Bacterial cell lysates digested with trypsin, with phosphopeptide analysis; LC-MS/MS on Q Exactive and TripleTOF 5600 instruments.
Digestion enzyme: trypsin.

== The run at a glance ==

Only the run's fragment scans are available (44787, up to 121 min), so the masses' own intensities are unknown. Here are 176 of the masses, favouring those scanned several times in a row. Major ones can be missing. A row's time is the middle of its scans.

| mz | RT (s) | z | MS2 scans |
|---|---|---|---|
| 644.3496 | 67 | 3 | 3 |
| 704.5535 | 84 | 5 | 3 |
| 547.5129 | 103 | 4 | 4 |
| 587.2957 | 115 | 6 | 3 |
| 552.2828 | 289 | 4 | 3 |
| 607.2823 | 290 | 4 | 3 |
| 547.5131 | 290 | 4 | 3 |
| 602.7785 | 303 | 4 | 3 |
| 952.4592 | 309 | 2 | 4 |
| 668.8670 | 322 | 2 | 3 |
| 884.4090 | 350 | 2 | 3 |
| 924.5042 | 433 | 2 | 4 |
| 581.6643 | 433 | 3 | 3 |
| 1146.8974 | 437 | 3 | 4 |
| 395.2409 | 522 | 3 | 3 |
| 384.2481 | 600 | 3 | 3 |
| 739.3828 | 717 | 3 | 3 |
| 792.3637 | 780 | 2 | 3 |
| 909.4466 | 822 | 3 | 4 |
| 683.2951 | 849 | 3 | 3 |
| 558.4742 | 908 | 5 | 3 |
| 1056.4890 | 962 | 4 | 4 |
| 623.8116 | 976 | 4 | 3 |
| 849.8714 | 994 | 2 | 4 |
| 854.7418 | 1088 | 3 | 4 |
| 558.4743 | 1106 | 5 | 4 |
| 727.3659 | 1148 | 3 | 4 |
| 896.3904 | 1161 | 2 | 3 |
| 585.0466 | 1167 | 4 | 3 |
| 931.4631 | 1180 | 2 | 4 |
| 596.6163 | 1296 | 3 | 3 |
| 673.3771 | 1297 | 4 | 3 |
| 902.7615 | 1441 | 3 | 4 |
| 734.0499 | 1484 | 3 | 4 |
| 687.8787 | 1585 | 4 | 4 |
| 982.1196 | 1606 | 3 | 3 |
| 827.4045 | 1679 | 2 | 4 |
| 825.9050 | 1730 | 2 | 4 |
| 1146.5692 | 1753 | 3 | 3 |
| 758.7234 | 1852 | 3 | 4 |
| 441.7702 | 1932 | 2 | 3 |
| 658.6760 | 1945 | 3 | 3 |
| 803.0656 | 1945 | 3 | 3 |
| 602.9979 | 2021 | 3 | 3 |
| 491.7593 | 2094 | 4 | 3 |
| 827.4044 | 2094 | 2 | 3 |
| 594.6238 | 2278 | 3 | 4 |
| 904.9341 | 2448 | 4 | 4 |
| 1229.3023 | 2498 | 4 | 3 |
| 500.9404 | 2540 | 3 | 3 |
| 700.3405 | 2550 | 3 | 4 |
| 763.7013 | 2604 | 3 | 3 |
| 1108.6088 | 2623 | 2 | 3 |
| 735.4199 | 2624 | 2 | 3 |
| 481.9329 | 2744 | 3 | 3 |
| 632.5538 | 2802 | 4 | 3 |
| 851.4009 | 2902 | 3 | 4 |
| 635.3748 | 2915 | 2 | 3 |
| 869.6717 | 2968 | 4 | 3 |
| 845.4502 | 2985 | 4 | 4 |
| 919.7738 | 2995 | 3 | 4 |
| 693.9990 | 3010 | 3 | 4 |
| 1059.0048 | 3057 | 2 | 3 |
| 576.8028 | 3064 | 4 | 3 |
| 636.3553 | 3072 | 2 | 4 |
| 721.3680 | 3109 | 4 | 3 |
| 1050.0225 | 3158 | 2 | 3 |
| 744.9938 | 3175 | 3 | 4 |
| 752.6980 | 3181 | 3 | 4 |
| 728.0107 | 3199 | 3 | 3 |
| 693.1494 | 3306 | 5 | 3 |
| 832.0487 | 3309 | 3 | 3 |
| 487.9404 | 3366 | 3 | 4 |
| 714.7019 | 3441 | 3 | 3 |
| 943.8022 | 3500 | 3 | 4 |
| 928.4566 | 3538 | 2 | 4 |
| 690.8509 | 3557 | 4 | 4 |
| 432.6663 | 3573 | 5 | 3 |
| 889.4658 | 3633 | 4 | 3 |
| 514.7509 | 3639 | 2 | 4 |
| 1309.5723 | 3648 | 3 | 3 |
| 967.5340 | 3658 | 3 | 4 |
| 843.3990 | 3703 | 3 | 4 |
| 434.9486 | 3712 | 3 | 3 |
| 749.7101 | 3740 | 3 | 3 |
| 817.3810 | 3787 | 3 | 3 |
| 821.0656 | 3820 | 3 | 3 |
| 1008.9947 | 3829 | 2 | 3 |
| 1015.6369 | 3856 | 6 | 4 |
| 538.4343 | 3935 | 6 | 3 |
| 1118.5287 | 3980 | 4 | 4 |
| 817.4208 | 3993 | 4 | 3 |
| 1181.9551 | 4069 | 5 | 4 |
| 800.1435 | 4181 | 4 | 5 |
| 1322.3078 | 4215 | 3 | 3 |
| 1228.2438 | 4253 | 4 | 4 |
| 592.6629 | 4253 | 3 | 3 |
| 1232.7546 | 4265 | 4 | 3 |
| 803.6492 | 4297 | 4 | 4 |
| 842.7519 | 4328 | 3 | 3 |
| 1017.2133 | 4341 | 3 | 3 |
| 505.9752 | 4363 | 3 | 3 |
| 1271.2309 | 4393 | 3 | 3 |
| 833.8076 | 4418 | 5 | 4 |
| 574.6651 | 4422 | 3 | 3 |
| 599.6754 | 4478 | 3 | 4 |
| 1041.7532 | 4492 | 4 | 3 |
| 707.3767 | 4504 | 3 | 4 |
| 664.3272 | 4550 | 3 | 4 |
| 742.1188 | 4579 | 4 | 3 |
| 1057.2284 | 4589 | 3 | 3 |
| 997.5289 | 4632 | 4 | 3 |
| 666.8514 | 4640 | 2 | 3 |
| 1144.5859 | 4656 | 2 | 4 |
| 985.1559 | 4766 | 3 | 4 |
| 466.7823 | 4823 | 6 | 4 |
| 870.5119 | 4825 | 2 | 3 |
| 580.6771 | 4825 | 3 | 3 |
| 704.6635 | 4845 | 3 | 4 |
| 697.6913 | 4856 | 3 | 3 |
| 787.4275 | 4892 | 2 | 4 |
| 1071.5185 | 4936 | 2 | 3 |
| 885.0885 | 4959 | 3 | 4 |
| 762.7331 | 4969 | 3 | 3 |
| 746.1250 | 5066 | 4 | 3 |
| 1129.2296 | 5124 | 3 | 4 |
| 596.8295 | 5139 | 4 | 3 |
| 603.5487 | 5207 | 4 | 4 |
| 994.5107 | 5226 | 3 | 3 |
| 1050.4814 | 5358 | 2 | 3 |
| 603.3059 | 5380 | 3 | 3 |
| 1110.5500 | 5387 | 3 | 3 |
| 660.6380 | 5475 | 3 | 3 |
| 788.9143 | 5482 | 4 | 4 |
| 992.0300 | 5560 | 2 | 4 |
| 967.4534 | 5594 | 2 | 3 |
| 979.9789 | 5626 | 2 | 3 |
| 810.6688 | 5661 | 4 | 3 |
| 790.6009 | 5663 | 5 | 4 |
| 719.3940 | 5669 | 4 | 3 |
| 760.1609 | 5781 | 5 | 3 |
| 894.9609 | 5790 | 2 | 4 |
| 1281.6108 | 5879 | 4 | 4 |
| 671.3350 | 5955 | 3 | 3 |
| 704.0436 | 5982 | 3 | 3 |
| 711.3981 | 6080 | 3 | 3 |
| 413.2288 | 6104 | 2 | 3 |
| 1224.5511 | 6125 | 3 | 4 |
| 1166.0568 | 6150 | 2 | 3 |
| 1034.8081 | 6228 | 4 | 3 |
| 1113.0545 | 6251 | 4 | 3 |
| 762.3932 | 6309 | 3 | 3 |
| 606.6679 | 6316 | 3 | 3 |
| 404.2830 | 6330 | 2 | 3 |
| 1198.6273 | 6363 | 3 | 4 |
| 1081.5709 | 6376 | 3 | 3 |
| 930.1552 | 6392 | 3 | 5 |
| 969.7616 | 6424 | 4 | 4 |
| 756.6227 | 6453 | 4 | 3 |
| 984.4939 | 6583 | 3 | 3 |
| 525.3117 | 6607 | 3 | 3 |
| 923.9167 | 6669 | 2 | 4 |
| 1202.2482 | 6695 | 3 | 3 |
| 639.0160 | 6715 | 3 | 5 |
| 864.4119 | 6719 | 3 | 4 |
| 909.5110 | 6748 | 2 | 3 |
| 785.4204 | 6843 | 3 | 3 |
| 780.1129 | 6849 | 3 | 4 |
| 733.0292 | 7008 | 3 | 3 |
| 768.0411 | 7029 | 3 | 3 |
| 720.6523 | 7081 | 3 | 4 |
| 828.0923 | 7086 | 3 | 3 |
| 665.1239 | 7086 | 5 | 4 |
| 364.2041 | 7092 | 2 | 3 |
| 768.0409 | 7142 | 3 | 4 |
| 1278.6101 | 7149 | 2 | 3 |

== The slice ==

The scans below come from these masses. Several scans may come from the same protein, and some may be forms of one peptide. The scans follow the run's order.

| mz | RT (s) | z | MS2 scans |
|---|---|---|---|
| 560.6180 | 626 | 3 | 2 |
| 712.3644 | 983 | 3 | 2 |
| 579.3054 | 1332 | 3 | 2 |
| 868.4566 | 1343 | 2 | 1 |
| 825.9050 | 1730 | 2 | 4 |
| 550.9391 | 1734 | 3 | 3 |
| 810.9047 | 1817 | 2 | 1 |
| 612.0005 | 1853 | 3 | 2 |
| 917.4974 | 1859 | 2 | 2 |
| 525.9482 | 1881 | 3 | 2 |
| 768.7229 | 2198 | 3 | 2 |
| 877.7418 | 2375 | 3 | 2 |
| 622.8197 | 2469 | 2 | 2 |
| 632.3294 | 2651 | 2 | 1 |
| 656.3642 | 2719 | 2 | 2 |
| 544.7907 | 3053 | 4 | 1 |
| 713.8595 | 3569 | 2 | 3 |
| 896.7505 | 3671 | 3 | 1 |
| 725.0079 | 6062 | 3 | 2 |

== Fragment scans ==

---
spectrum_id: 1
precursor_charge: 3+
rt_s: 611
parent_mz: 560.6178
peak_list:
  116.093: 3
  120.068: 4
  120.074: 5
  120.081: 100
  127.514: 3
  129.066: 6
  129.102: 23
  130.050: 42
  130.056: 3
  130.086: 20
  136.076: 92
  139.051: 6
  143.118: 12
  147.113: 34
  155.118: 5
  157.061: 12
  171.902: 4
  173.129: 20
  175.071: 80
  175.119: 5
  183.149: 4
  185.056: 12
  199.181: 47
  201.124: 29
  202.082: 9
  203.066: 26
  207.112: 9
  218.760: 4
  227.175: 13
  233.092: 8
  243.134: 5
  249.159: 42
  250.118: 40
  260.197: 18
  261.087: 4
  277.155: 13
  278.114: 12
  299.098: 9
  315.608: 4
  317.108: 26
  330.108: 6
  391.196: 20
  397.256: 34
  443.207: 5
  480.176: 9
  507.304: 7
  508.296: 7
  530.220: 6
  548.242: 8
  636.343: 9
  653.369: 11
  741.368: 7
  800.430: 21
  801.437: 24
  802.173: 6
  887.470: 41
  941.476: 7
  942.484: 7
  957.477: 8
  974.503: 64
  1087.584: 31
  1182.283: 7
Labelled peaks: 120.081 = immonium F | 136.076 = immonium Y | 175.071 = a2 | 974.503 = y8 | 199.181 = LL-CO internal | 249.159 = YL-CO internal | 887.470 = y7 | 250.118 = NY-CO internal | 147.113 = y1 | 397.256 = y3 | 1087.584 = y9 | 201.124 = LS internal | 317.108 = b3 | 203.066 = b2 | 129.102 = y1-H2O | 800.430 = y6 | 130.086 = y1-NH3 | 173.129 = LS-CO internal | 391.196 = NYL internal | 260.197 = y2 | 227.175 = LL internal | 277.155 = YL internal | 278.114 = NY internal | 185.056 = b2-H2O | 653.369 = y5 | 299.098 = b3-H2O | 202.082 = SN internal | 636.343 = y5-NH3 | 480.176 = b4 | 957.477 = y8-NH3 | 507.304 = y4-H2O | 508.296 = y4-NH3
Possible peptides:
1) DSNYLLSSFQQHLK - 99%
Source protein: Catalase-related peroxidase (F7218_07725, A0A7K1P2E8)

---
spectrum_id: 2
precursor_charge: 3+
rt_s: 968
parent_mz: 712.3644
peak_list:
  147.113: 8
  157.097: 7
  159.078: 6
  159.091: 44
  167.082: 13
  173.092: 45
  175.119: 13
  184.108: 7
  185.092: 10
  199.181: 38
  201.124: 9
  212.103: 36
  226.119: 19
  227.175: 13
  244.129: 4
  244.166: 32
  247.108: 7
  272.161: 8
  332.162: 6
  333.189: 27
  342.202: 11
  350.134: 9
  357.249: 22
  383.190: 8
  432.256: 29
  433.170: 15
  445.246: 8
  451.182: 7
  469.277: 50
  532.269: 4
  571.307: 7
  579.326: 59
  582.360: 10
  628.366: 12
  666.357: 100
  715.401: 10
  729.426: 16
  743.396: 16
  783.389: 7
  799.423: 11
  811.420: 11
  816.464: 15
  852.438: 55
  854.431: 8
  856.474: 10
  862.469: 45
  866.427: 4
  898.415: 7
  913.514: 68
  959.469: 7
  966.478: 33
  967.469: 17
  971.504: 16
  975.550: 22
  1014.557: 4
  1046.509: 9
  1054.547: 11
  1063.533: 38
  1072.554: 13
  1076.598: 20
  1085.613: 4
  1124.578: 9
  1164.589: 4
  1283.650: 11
Labelled peaks: 666.357 = y6 | 579.326 = y5 | 852.438 = y7 | 173.092 = b2 | 159.091 = immonium W | 1063.533 = y9 | 212.103 = PN internal | 966.478 = y8 | 244.166 = a3 | 432.256 = y4 | 333.189 = y3 | 967.469 = y8 iso1 | 971.504 = b9 | 743.396 = b7 | 1072.554 = b10 | 175.119 = y1 | 628.366 = b6 | 1054.547 = b10-H2O | 342.202 = IDI internal | 1283.650 = b12 | 715.401 = a7 | 856.474 = b8 | 1046.509 = y9-NH3 | 272.161 = b3 | 184.108 = PN-CO internal | 159.078 = AS internal | 244.129 = DK internal | 1164.589 = y10 | 532.269 = y9(2+)
Possible peptides:
1) TAVDKIDIDTPNWSFVASR - 99%
Source protein: Ribonucleoside-diphosphate reductase subunit alpha (nrdA, Q9ZLF9)

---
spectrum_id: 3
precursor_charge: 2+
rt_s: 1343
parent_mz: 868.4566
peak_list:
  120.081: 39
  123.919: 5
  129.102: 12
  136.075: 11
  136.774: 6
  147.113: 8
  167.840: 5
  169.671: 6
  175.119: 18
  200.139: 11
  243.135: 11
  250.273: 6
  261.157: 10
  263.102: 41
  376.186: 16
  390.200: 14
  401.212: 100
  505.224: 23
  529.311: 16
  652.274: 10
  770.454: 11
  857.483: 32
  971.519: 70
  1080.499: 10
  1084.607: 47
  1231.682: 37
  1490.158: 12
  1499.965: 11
Labelled peaks: 401.212 = y3 | 971.519 = y8 | 1084.607 = y9 | 263.102 = b2 | 120.081 = immonium F | 1231.682 = y10 | 857.483 = y7 | 505.224 = b4 | 175.119 = y1 | 529.311 = y4 | 376.186 = b3 | 390.200 = LEF internal | 770.454 = y6 | 243.135 = LE internal | 261.157 = FL internal
Possible peptides:
1) FDLEFLNSQIKPER - 99%
Source protein: Ribonucleoside-diphosphate reductase subunit alpha (nrdA, Q9ZLF9)

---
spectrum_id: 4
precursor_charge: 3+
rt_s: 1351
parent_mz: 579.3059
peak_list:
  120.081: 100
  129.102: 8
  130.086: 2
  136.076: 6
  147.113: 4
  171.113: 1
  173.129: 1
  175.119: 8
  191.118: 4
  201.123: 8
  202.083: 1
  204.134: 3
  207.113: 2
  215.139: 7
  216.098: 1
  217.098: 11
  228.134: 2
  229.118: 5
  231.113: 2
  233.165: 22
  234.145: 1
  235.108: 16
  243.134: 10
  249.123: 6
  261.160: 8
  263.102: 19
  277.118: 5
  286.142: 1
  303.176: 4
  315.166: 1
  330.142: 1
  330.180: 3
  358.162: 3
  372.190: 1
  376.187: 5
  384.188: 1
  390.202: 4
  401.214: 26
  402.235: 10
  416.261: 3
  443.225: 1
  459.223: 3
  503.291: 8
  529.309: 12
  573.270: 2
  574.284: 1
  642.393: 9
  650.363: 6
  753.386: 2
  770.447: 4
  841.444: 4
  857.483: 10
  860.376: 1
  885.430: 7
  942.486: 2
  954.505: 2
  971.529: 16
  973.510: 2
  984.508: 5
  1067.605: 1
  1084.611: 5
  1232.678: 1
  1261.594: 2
Same neutral mass as scan 3, at another charge and at about the same time. Shared peaks include that scan's b3, y1, y3, y4, y6, y7, y8 and y9.
Labelled peaks: 120.081 = immonium F | 401.214 = y3 | 233.165 = FL-CO internal | 263.102 = b2 | 235.108 = a2 | 971.529 = y8 | 529.309 = y4 | 243.134 = LE internal | 857.483 = y7 | 642.393 = y5 | 175.119 = y1 | 503.291 = LEFL internal | 201.123 = DL-CO internal | 261.160 = FL internal | 215.139 = LE-CO internal | 249.123 = EF-CO internal | 229.118 = DL internal | 1084.611 = y9 | 277.118 = EF internal | 376.187 = b3 | 770.447 = y6 | 390.202 = LEF internal | 358.162 = DLE internal | 228.134 = LN internal | 954.505 = y8-NH3 | 384.188 = y3-NH3 | 330.142 = NSQ internal | 372.190 = LEF-H2O internal | 315.166 = LNS internal | 202.083 = NS internal | 216.098 = SQ internal | 443.225 = LNSQ internal
Possible peptides:
1) FDLEFLNSQIKPER - 99%
Source protein: Ribonucleoside-diphosphate reductase subunit alpha (nrdA, Q9ZLF9)

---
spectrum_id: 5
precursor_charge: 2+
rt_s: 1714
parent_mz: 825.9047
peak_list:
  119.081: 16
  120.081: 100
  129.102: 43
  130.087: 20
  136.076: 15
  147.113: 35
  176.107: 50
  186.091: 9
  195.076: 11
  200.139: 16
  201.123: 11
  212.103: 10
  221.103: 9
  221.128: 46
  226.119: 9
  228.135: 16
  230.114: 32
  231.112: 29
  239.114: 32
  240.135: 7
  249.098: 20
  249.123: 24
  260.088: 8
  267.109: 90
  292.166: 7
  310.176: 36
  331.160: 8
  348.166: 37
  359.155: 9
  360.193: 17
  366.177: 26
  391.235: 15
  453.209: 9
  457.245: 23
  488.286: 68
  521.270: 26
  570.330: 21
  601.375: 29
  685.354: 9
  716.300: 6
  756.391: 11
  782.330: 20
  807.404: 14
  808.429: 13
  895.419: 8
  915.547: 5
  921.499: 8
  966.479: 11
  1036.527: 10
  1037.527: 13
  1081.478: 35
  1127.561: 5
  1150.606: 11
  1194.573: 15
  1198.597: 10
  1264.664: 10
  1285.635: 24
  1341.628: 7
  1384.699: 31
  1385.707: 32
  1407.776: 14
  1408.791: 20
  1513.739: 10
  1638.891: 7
Labelled peaks: 120.081 = immonium F | 267.109 = b2 | 129.102 = y1-H2O | 348.166 = b3-H2O | 310.176 = y2 | 1081.478 = b10 | 147.113 = y1 | 1385.707 = y12 iso1 | 239.114 = a2 | 1384.699 = y12 | 366.177 = b3 | 1285.635 = y11 | 457.245 = y3 | 570.330 = y4 | 249.098 = b2-H2O | 782.330 = b7 | 130.087 = y1-NH3 | 136.076 = immonium Y | 1194.573 = b11 | 756.391 = y6 | 1513.739 = y13 | 1198.597 = y10 | 685.354 = y5 | 453.209 = b4 | 895.419 = b8 | 292.166 = y2-H2O | 1341.628 = b12 | 1127.561 = y9
Possible peptides:
1) HEVSAEEIADIFYK - 99%
Source protein: Catalase-related peroxidase (F7218_07725, A0A7K1P2E8)

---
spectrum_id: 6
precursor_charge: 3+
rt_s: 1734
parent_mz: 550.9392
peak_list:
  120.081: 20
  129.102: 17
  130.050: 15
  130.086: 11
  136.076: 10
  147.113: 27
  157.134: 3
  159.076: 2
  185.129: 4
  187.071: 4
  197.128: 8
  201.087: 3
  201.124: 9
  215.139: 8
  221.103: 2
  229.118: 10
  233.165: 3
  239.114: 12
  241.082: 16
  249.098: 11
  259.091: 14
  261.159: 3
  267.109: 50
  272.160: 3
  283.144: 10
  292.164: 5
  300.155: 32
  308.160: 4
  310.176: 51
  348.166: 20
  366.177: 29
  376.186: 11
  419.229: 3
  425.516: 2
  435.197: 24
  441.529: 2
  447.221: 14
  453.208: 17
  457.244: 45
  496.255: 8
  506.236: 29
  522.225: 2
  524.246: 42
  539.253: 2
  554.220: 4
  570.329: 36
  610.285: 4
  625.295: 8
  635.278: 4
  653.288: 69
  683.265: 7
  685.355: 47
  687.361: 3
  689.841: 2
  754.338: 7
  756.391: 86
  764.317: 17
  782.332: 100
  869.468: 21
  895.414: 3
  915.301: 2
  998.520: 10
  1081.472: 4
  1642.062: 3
Same neutral mass as scan 5, at another charge and at about the same time. Recurring here: scan 5's b8, b10, y1, y2, y3, y4, y5 and y6.
Labelled peaks: 782.332 = b7 | 756.391 = y6 | 653.288 = b6 | 310.176 = y2 | 267.109 = b2 | 685.355 = y5 | 457.244 = y3 | 524.246 = b5 | 570.329 = y4 | 300.155 = IAD internal | 506.236 = b5-H2O | 366.177 = b3 | 147.113 = y1 | 435.197 = b4-H2O | 869.468 = y7 | 120.081 = immonium F | 348.166 = b3-H2O | 764.317 = b7-H2O | 129.102 = y1-H2O | 453.208 = b4 | 241.082 = EE-H2O internal | 447.221 = ADIF internal | 259.091 = EE internal | 239.114 = a2 | 130.086 = y1-NH3 | 249.098 = b2-H2O | 376.186 = DIF internal | 998.520 = y8 | 136.076 = immonium Y | 229.118 = EV internal | 201.124 = EV-CO internal | 496.255 = a5 | 625.295 = a6 | 754.338 = a7 | 292.164 = y2-H2O | 185.129 = IA internal | 635.278 = b6-H2O | 187.071 = AD internal | 1081.472 = b10 | 261.159 = IF internal | 201.087 = AE internal | 895.414 = b8 | 233.165 = IF-CO internal | 157.134 = IA-CO internal | 159.076 = SA internal | 539.253 = DIFY internal
Possible peptides:
1) HEVSAEEIADIFYK - 99%
Source protein: Catalase-related peroxidase (F7218_07725, A0A7K1P2E8)

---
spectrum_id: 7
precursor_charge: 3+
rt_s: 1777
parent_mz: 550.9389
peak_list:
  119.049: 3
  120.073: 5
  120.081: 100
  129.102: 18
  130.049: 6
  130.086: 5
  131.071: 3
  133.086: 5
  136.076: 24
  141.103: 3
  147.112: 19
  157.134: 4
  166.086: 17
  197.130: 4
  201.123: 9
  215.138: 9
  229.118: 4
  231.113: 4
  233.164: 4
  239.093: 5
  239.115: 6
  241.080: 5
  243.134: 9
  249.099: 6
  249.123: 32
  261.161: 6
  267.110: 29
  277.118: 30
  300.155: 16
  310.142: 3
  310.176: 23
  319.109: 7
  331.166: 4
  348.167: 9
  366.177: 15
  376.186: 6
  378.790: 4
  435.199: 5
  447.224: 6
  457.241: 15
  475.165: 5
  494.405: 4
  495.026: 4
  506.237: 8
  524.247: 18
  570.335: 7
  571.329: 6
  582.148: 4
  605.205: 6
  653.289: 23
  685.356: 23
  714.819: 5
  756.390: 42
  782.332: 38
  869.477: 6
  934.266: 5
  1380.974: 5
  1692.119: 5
The same neutral mass as scan 5, in a different charge state. Recurring here: scan 5's b3, b7, y1, y2, y3, y4, y5 and y6.
Labelled peaks: 120.081 = immonium F | 756.390 = y6 | 782.332 = b7 | 267.110 = b2 | 136.076 = immonium Y | 653.289 = b6 | 310.176 = y2 | 685.356 = y5 | 147.112 = y1 | 129.102 = y1-H2O | 524.247 = b5 | 300.155 = IAD internal | 366.177 = b3 | 457.241 = y3 | 201.123 = EV-CO internal | 215.138 = EI-CO internal | 348.167 = b3-H2O | 243.134 = EI internal | 506.237 = b5-H2O | 570.335 = y4 | 869.477 = y7 | 249.099 = b2-H2O | 239.115 = a2 | 447.224 = ADIF internal | 376.186 = DIF internal | 261.161 = IF internal | 130.086 = y1-NH3 | 435.199 = b4-H2O | 233.164 = IF-CO internal | 229.118 = EV internal
Possible peptides:
1) HEVSAEEIADIFYK - 99%
Source protein: Catalase-related peroxidase (F7218_07725, A0A7K1P2E8)

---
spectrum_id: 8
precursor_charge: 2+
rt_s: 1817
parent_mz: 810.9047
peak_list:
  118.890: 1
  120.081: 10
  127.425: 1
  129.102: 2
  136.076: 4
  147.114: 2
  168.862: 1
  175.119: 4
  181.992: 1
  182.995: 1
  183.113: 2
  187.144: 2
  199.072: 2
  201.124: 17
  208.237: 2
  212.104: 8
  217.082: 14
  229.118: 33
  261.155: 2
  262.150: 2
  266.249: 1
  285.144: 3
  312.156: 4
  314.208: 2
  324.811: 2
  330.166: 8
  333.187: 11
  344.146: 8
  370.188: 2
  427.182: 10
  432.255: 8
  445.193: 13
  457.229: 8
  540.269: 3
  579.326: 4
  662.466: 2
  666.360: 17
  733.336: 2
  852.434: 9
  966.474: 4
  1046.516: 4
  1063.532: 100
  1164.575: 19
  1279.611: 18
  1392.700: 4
Compared with scan 2, the neutral mass is about 514.28 Da lighter. The peaks in common include that scan's y3, y4, y5, y6, y7, y8, y9 and y10. Moved by the same mass: scan 2's b7 to 229.118 (b2 here), b9 to 457.229 (b4 here).
Labelled peaks: 1063.532 = y9 | 229.118 = b2 | 1164.575 = y10 | 1279.611 = y11 | 201.124 = a2 | 666.360 = y6 | 217.082 = DT internal | 445.193 = DIDT internal | 333.187 = y3 | 120.081 = immonium F | 852.434 = y7 | 432.255 = y4 | 344.146 = DID internal | 212.104 = PN internal | 330.166 = IDT internal | 457.229 = b4 | 579.326 = y5 | 1046.516 = y9-NH3 | 966.474 = y8 | 312.156 = IDT-H2O internal | 1392.700 = y12 | 175.119 = y1 | 540.269 = b5-H2O | 262.150 = y2 | 314.208 = a3 | 199.072 = DT-H2O internal
Possible peptides:
1) IDIDTPNWSFVASR - 99%
Source protein: Ribonucleoside-diphosphate reductase subunit alpha (nrdA, Q9ZLF9)

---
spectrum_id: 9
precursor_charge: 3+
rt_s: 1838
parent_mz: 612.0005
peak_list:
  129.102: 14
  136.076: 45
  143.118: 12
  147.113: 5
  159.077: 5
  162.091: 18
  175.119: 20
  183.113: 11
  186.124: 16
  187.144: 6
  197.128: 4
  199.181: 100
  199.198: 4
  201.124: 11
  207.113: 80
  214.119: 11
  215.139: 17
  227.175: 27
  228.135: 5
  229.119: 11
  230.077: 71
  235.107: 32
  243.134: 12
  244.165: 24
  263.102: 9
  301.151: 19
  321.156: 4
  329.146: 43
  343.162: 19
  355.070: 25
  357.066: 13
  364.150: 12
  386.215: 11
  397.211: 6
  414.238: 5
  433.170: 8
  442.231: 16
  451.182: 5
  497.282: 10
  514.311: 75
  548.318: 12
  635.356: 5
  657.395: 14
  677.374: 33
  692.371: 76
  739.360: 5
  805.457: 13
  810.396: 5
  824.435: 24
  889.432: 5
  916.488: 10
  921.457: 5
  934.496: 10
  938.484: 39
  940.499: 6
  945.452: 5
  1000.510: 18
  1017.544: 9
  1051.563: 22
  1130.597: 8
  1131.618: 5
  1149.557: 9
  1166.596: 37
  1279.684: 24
Labelled peaks: 199.181 = a2 | 514.311 = y4 | 136.076 = immonium Y | 329.146 = DNV internal | 938.484 = y7 | 1166.596 = y9 | 677.374 = y5 | 227.175 = b2 | 824.435 = y6 | 1279.684 = y10 | 1051.563 = y8 | 343.162 = LDN internal | 442.231 = LDNV internal | 129.102 = y1-H2O | 497.282 = y4-NH3 | 1149.557 = y9-NH3 | 147.113 = y1 | 921.457 = y7-NH3
Possible peptides:
1) LLDNVIDLNFYPNRK - 99%
Source protein: Ribonucleoside-diphosphate reductase subunit alpha (nrdA, Q9ZLF9)

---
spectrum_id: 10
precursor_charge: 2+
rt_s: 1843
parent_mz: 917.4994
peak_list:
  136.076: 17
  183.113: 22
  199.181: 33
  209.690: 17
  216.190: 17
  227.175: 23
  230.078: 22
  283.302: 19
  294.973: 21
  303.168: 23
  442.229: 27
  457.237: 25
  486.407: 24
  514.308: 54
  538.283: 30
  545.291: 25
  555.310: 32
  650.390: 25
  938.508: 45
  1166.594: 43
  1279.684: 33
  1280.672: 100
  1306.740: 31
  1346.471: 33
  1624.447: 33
The same neutral mass as scan 9, at another charge and at about the same time. Shared peaks include scan 9's b2, y4, y9 and y10.
Labelled peaks: 514.308 = y4 | 1166.594 = y9 | 1279.684 = y10 | 199.181 = a2 | 555.310 = b5 | 538.283 = b5-NH3 | 442.229 = LDNV internal | 650.390 = b6-H2O | 227.175 = b2 | 230.078 = DN internal | 136.076 = immonium Y
Possible peptides:
1) LLDNVIDLNFYPNRK - 90%
Source protein: Ribonucleoside-diphosphate reductase subunit alpha (nrdA, Q9ZLF9)

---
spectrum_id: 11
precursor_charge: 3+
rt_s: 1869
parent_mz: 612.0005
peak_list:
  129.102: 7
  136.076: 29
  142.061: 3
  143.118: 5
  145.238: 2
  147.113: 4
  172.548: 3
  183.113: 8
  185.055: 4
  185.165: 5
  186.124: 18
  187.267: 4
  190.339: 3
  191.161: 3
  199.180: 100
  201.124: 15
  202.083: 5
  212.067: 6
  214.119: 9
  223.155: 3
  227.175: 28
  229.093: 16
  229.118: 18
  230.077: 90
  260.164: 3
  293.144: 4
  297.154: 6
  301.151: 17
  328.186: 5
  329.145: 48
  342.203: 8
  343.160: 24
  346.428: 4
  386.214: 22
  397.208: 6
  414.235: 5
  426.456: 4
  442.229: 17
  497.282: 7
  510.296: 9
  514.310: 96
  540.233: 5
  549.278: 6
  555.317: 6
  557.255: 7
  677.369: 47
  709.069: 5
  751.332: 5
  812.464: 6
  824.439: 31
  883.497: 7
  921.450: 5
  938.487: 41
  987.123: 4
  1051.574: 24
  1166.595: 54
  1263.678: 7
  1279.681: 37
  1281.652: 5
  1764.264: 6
The same precursor as scan 9. The peaks in common include scan 9's y1, y4, y5, y6, y7, y8, y9 and y10.
Labelled peaks: 199.180 = a2 | 514.310 = y4 | 230.077 = DN internal | 1166.595 = y9 | 329.145 = DNV internal | 677.369 = y5 | 938.487 = y7 | 1279.681 = y10 | 824.439 = y6 | 136.076 = immonium Y | 227.175 = b2 | 343.160 = LDN internal | 1051.574 = y8 | 186.124 = NV-CO internal | 229.118 = LD internal | 442.229 = LDNV internal | 201.124 = LD-CO internal | 214.119 = NV internal | 342.203 = b3 | 129.102 = y1-H2O | 497.282 = y4-NH3 | 555.317 = b5 | 202.083 = DN-CO internal | 921.450 = y7-NH3 | 328.186 = VID internal | 147.113 = y1
Possible peptides:
1) LLDNVIDLNFYPNRK - 99%
Source protein: Ribonucleoside-diphosphate reductase subunit alpha (nrdA, Q9ZLF9)

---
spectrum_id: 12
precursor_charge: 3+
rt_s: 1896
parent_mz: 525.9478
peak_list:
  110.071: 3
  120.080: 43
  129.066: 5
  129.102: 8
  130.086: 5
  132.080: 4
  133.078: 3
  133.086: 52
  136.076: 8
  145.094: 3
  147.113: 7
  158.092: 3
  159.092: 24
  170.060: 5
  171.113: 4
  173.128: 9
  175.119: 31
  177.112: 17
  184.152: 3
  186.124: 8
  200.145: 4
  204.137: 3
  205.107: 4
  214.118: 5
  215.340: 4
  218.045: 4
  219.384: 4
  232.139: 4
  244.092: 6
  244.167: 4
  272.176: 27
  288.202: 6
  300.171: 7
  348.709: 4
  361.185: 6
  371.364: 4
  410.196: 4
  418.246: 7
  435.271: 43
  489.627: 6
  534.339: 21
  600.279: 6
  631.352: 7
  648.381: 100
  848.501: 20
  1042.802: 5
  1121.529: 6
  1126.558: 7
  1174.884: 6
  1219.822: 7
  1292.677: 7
Labelled peaks: 648.381 = y5 | 120.080 = immonium F | 435.271 = y3 | 175.119 = y1 | 272.176 = a2 | 159.092 = immonium W | 534.339 = y4 | 848.501 = y7 | 186.124 = NV-CO internal | 631.352 = y5-NH3 | 300.171 = b2 | 418.246 = y3-NH3 | 600.279 = b5 | 288.202 = y2 | 244.092 = DQ internal | 361.185 = NVF internal | 214.118 = NV internal | 158.092 = y1-NH3
Possible peptides:
1) WIDQGQSLNVFLR - 50%
2) WIDQGQSINVFLR - 50%
Source protein: Ribonucleoside-diphosphate reductase subunit alpha (nrdA, Q9ZLF9)

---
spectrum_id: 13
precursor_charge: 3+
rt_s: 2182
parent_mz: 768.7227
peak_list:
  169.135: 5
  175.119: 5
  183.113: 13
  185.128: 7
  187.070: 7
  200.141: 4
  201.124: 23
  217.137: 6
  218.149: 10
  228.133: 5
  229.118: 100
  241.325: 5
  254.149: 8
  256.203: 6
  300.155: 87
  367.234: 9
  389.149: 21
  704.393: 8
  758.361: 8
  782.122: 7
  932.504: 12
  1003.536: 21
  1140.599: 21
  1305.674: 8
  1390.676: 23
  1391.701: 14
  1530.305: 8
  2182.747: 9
Labelled peaks: 229.118 = b2 | 300.155 = b3 | 201.124 = a2 | 1003.536 = y10 | 389.149 = MEQ internal | 1140.599 = y11 | 932.504 = y9 | 218.149 = y2 | 704.393 = y7 | 187.070 = DA internal | 185.128 = AL internal | 228.133 = NL internal | 200.141 = y2-H2O
Possible peptides:
1) IDALMEQISYHAIDTSANLAK - 90%
Source protein: Ribonucleoside-diphosphate reductase subunit alpha (nrdA, Q9ZLF9)

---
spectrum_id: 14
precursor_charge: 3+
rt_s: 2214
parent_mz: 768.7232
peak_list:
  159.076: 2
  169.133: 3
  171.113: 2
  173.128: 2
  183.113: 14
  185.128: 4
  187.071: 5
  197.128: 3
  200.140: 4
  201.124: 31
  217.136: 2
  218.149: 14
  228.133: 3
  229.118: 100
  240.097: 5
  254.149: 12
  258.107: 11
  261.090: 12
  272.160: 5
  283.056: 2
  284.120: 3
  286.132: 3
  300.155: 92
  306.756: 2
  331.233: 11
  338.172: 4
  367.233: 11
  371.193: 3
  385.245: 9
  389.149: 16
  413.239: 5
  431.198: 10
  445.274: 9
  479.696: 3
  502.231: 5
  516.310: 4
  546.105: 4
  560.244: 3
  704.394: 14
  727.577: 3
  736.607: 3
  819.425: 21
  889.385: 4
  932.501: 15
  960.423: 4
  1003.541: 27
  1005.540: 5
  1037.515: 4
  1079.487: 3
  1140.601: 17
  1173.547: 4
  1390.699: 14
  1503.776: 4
Same precursor as scan 13. The peaks in common include scan 13's b2, b3, y2, y7, y9, y10 and y11.
Labelled peaks: 229.118 = b2 | 300.155 = b3 | 201.124 = a2 | 1003.541 = y10 | 819.425 = y8 | 1140.601 = y11 | 389.149 = MEQ internal | 932.501 = y9 | 1390.699 = y13 | 704.394 = y7 | 218.149 = y2 | 261.090 = ME internal | 331.233 = y3 | 258.107 = EQ internal | 431.198 = DALM internal | 445.274 = y4 | 385.245 = a4 | 502.231 = LMEQ internal | 272.160 = a3 | 187.071 = DA internal | 240.097 = EQ-H2O internal | 413.239 = b4 | 185.128 = AL internal | 516.310 = y5 | 1503.776 = y14 | 200.140 = y2-H2O | 371.193 = EQI internal | 228.133 = NL internal | 159.076 = SA internal
Possible peptides:
1) IDALMEQISYHAIDTSANLAK - 99%
Source protein: Ribonucleoside-diphosphate reductase subunit alpha (nrdA, Q9ZLF9)

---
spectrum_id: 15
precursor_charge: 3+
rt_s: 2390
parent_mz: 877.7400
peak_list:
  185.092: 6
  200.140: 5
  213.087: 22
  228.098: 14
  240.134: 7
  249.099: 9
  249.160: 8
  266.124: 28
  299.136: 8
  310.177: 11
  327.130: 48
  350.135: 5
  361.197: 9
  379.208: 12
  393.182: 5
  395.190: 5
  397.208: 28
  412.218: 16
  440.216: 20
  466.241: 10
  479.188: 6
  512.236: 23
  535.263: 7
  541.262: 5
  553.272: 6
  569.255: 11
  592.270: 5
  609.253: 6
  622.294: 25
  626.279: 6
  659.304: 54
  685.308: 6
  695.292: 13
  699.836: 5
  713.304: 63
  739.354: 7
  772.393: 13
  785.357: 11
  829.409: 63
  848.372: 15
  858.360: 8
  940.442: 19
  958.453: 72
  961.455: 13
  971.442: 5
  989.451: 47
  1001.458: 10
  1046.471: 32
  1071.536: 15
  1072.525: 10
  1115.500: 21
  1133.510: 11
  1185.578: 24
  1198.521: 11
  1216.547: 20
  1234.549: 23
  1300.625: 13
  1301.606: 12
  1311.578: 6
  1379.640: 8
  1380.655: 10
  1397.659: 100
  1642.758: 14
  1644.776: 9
Labelled peaks: 1397.659 = y12 | 958.453 = y8 | 713.304 = b6 | 829.409 = y7 | 659.304 = y5 | 327.130 = PDN internal | 989.451 = b8 | 1046.471 = b9 | 266.124 = b2 | 397.208 = y3 | 1185.578 = y10 | 1234.549 = b11 | 512.236 = y4 | 213.087 = PD internal | 1115.500 = b10-H2O | 1216.547 = b11-H2O | 440.216 = PDNI internal | 940.442 = y8-H2O | 1071.536 = y9 | 1642.758 = y15 | 961.455 = a8 | 695.292 = b6-H2O | 772.393 = y6 | 379.208 = b3 | 1133.510 = b10 | 310.177 = y2 | 569.255 = PDNIE internal | 1072.525 = y9 iso1 | 1380.655 = y12-H2O iso1 | 466.241 = b4 | 249.099 = b2-NH3 | 361.197 = b3-H2O | 1379.640 = y12-H2O | 858.360 = b7-H2O | 535.263 = b5-H2O | 185.092 = PD-CO internal | 553.272 = b5 | 685.308 = a6 | 626.279 = PDNIEG internal | 971.442 = b8-H2O | 350.135 = FDS internal
Possible peptides:
1) HQLSSC[Carbamidomethyl]YIGSTPDNIEGIFDSYK - 99%
Source protein: Ribonucleoside-diphosphate reductase subunit alpha (nrdA, Q9ZLF9)

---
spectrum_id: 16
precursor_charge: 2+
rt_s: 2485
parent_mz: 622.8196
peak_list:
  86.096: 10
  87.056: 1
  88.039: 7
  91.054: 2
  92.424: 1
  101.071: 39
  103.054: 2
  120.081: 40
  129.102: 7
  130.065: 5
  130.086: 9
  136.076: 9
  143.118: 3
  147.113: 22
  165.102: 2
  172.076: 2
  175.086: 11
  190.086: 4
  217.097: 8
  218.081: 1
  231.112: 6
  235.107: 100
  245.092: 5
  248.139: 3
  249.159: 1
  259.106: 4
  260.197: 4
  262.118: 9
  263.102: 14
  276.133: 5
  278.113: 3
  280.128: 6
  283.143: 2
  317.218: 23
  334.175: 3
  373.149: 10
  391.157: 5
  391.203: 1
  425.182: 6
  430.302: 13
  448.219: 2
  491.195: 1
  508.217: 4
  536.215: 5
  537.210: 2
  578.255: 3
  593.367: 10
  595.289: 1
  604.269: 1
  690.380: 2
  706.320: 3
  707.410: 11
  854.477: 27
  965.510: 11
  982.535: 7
Labelled peaks: 235.107 = a2 | 120.081 = immonium F | 101.071 = immonium Q | 854.477 = y7 | 317.218 = y3 | 147.113 = y1 | 263.102 = b2 | 430.302 = y4 | 707.410 = y6 | 965.510 = y8-NH3 | 86.096 = immonium L/I | 373.149 = b3-H2O | 593.367 = y5 | 130.086 = y1-NH3 | 262.118 = FN internal | 136.076 = immonium Y | 88.039 = a1 | 982.535 = y8 | 129.102 = y1-H2O | 425.182 = FNY internal | 391.157 = b3 | 276.133 = FQ internal | 245.092 = b2-H2O | 260.197 = y2 | 334.175 = YLG internal | 278.113 = NY internal | 248.139 = FQ-CO internal | 690.380 = y6-NH3 | 448.219 = NYLG internal | 391.203 = NYL internal | 87.056 = immonium N
Possible peptides:
1) DFQFNYLGIK - 99%
Source protein: Ribonucleoside-diphosphate reductase subunit alpha (nrdA, Q9ZLF9)

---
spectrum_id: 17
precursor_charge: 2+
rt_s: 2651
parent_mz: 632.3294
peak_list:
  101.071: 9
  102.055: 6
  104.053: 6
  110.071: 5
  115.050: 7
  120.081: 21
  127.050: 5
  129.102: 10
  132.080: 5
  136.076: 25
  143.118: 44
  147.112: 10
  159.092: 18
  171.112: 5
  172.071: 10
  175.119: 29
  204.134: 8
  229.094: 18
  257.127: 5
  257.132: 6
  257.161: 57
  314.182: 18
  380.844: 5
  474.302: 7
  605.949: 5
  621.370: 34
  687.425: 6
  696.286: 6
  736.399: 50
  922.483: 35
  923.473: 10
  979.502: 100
Labelled peaks: 979.502 = y8 | 257.161 = y2-NH3 | 736.399 = y6 | 143.118 = GI-CO internal | 922.483 = y7 | 621.370 = y5 | 175.119 = y1 | 120.081 = immonium F | 159.092 = immonium W | 923.473 = y7 iso1 | 172.071 = b3 | 115.050 = b2 | 474.302 = y4 | 171.112 = GI internal
Possible peptides:
1) GGGIGWDFSLVR - 99%
Source protein: Ribonucleoside-diphosphate reductase subunit alpha (nrdA, Q9ZLF9)

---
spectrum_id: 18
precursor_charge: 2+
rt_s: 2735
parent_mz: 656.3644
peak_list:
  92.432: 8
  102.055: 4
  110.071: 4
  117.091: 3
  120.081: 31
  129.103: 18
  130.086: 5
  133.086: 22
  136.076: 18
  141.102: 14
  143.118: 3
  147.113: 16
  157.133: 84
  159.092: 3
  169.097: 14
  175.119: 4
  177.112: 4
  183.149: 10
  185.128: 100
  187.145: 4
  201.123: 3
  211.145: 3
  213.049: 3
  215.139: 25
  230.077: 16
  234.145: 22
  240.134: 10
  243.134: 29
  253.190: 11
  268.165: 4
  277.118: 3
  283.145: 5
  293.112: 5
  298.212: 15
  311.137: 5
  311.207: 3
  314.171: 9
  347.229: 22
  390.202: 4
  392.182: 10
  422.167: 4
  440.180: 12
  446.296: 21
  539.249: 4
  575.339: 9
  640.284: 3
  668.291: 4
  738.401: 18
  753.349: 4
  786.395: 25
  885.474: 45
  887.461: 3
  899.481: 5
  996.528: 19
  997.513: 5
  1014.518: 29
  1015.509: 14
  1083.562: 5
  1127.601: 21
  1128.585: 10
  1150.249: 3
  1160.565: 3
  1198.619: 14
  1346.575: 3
Labelled peaks: 185.128 = b2 | 157.133 = a2 | 885.474 = y7 | 120.081 = immonium F | 1014.518 = y8 | 243.134 = LE internal | 215.139 = LE-CO internal | 234.145 = y2 | 347.229 = y3 | 1127.601 = y9 | 446.296 = y4 | 129.103 = y1-H2O | 738.401 = y6 | 136.076 = immonium Y | 147.113 = y1 | 298.212 = b3 | 1198.619 = y10 | 1015.509 = y8 iso1 | 440.180 = EFY internal | 392.182 = YEV internal | 314.171 = ALE internal | 575.339 = y5 | 130.086 = y1-NH3 | 293.112 = YE internal | 311.137 = FY internal | 283.145 = FY-CO internal | 390.202 = LEF internal | 422.167 = EFY-H2O internal | 539.249 = FYEV internal | 102.055 = immonium E | 277.118 = EF internal | 201.123 = LS internal
Possible peptides:
1) IALEFYEVLSK - 99%
Source protein: Ribonucleoside-diphosphate reductase subunit alpha (nrdA, Q9ZLF9)

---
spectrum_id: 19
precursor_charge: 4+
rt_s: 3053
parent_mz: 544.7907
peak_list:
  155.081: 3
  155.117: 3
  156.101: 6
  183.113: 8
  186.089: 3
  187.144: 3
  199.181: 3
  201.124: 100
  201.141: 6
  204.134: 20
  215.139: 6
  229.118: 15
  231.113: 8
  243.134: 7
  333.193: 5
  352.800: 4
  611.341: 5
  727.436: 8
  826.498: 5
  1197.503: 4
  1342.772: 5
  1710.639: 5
Labelled peaks: no assignments
Possible peptides: unassigned

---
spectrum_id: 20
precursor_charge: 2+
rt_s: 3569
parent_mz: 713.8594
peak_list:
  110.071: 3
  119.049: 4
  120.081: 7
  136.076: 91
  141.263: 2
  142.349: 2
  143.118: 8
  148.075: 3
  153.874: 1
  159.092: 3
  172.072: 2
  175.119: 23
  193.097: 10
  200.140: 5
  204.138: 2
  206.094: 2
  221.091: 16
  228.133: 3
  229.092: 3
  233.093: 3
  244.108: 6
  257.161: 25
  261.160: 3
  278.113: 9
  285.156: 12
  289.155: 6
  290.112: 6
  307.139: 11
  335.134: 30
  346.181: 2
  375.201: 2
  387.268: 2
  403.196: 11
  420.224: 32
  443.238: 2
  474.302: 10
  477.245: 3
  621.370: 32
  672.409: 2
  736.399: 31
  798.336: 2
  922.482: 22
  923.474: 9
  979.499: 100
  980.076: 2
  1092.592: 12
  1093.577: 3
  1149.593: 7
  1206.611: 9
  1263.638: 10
Relative to scan 17, this peptide measures about 163.06 Da heavier. Recurring here: that scan's y1, y4, y5, y6, y7 and y8. Moved by the same mass: that scan's b2 to 278.113 (b3 here), b3 to 335.134 (b4 here).
Labelled peaks: 979.499 = y8 | 136.076 = immonium Y | 621.370 = y5 | 736.399 = y6 | 335.134 = b4 | 257.161 = y2-NH3 | 175.119 = y1 | 922.482 = y7 | 221.091 = b2 | 285.156 = GGGI internal | 1092.592 = y9 | 307.139 = a4 | 474.302 = y4 | 1263.638 = y12 | 193.097 = a2 | 923.474 = y7 iso1 | 278.113 = b3 | 1206.611 = y11 | 1149.593 = y10 | 120.081 = immonium F | 244.108 = GW internal | 228.133 = GGI internal | 159.092 = immonium W | 387.268 = y3 | 172.072 = GGG internal
Possible peptides:
1) YGGGIGWDFSLVR - 99%
Source protein: Ribonucleoside-diphosphate reductase subunit alpha (nrdA, Q9ZLF9)

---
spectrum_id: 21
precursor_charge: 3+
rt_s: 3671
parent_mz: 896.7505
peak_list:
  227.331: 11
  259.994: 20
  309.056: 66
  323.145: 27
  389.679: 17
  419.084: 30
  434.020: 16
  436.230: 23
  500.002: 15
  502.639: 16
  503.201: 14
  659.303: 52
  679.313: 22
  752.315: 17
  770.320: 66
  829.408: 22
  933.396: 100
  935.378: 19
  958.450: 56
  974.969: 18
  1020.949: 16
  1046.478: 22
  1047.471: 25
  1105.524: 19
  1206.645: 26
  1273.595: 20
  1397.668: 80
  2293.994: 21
Labelled peaks: 933.396 = b7 | 1397.668 = y12 | 770.320 = b6 | 958.450 = y8 | 659.303 = y5 | 323.145 = b2 | 1047.471 = b8 iso1 | 436.230 = b3 | 1046.478 = b8 | 829.408 = y7 | 752.315 = b13(2+)
Possible peptides:
1) [Carbamidomethyl]-HQLSSC[Carbamidomethyl]YIGSTPDNIEGIFDSYK - 25%
2) H[Carbamidomethyl]QLSSC[Carbamidomethyl]YIGSTPDNIEGIFDSYK - 10%
3) anything else - 65%
Source protein: Ribonucleoside-diphosphate reductase subunit alpha (nrdA, Q9ZLF9), if the peptide is right

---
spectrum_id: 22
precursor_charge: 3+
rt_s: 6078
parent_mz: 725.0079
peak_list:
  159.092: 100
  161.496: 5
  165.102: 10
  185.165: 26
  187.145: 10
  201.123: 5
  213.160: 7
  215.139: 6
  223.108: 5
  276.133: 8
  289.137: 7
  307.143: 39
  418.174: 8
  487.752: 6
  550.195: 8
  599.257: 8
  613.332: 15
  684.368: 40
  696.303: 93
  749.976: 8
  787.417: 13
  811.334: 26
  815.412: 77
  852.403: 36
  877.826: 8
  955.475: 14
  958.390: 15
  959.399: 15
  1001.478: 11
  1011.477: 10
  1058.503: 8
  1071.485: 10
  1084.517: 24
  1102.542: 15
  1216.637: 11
Labelled peaks: 159.092 = immonium W | 696.303 = y5 | 815.412 = b7 | 684.368 = b6 | 307.143 = y2 | 185.165 = VL-CO internal | 811.334 = y6 | 1084.517 = b9-H2O | 613.332 = b5 | 959.399 = y7 iso1 | 1102.542 = b9 | 958.390 = y7 | 787.417 = a7 | 1001.478 = b8 | 187.145 = TL-CO internal | 1071.485 = y8 | 550.195 = PYEC[Carbamidomethyl] internal | 599.257 = y4 | 418.174 = y3-H2O | 213.160 = VL internal | 289.137 = y2-H2O | 215.139 = TL internal
Possible peptides:
1) RVLEDAMWTLFDPYEC[Carbamidomethyl]K - 99%
Source protein: Ribonucleoside-diphosphate reductase subunit alpha (nrdA, Q9ZLF9)

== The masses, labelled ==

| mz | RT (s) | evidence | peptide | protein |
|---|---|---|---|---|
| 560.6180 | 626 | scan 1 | DSNYLLSSFQQHLK | Catalase-related peroxidase (A0A7K1P2E8) |
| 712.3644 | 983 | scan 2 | TAVDKIDIDTPNWSFVASR | nrdA |
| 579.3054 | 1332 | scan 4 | FDLEFLNSQIKPER | nrdA |
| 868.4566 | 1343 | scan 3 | FDLEFLNSQIKPER | nrdA |
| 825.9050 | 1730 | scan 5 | HEVSAEEIADIFYK | Catalase-related peroxidase (A0A7K1P2E8) |
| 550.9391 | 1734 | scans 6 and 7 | HEVSAEEIADIFYK | Catalase-related peroxidase (A0A7K1P2E8) |
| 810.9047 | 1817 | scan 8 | IDIDTPNWSFVASR | nrdA |
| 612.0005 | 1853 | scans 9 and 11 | LLDNVIDLNFYPNRK | nrdA |
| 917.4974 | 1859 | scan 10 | LLDNVIDLNFYPNRK | nrdA |
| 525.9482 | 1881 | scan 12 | WIDQGQSLNVFLR (I or L uncertain) | nrdA |
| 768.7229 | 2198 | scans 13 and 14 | IDALMEQISYHAIDTSANLAK | nrdA |
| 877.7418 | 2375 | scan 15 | HQLSSC[Carbamidomethyl]YIGSTPDNIEGIFDSYK | nrdA |
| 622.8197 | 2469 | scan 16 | DFQFNYLGIK | nrdA |
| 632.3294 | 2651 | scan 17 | GGGIGWDFSLVR | nrdA |
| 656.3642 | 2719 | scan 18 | IALEFYEVLSK | nrdA |
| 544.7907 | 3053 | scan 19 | unassigned | - |
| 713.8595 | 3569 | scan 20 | YGGGIGWDFSLVR | nrdA |
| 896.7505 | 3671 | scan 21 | [Carbamidomethyl]-HQLSSC[Carbamidomethyl]YIGSTPDNIEGIFDSYK (only a guess) | nrdA, if the peptide is right |
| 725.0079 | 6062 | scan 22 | RVLEDAMWTLFDPYEC[Carbamidomethyl]K | nrdA |

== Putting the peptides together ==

- Scans 1, 5, 6 and 7: 2 peptides of Catalase-related peroxidase (F7218_07725, A0A7K1P2E8). These scans cover residues 20-33 and 216-229 of its 314 residues.
- Scans 2, 3, 4, 8, 9, 10, 11, 12, 13, 14, 15, 16, 17, 18, 20 and 22: 12 peptides of Ribonucleoside-diphosphate reductase subunit alpha (nrdA, Q9ZLF9). These scans cover residues 62-80, 120-143, 183-193, 211-233, 241-253, 337-353, 523-537, 575-595 and 726-738 of its 788 residues. Scan 21 may belong here too.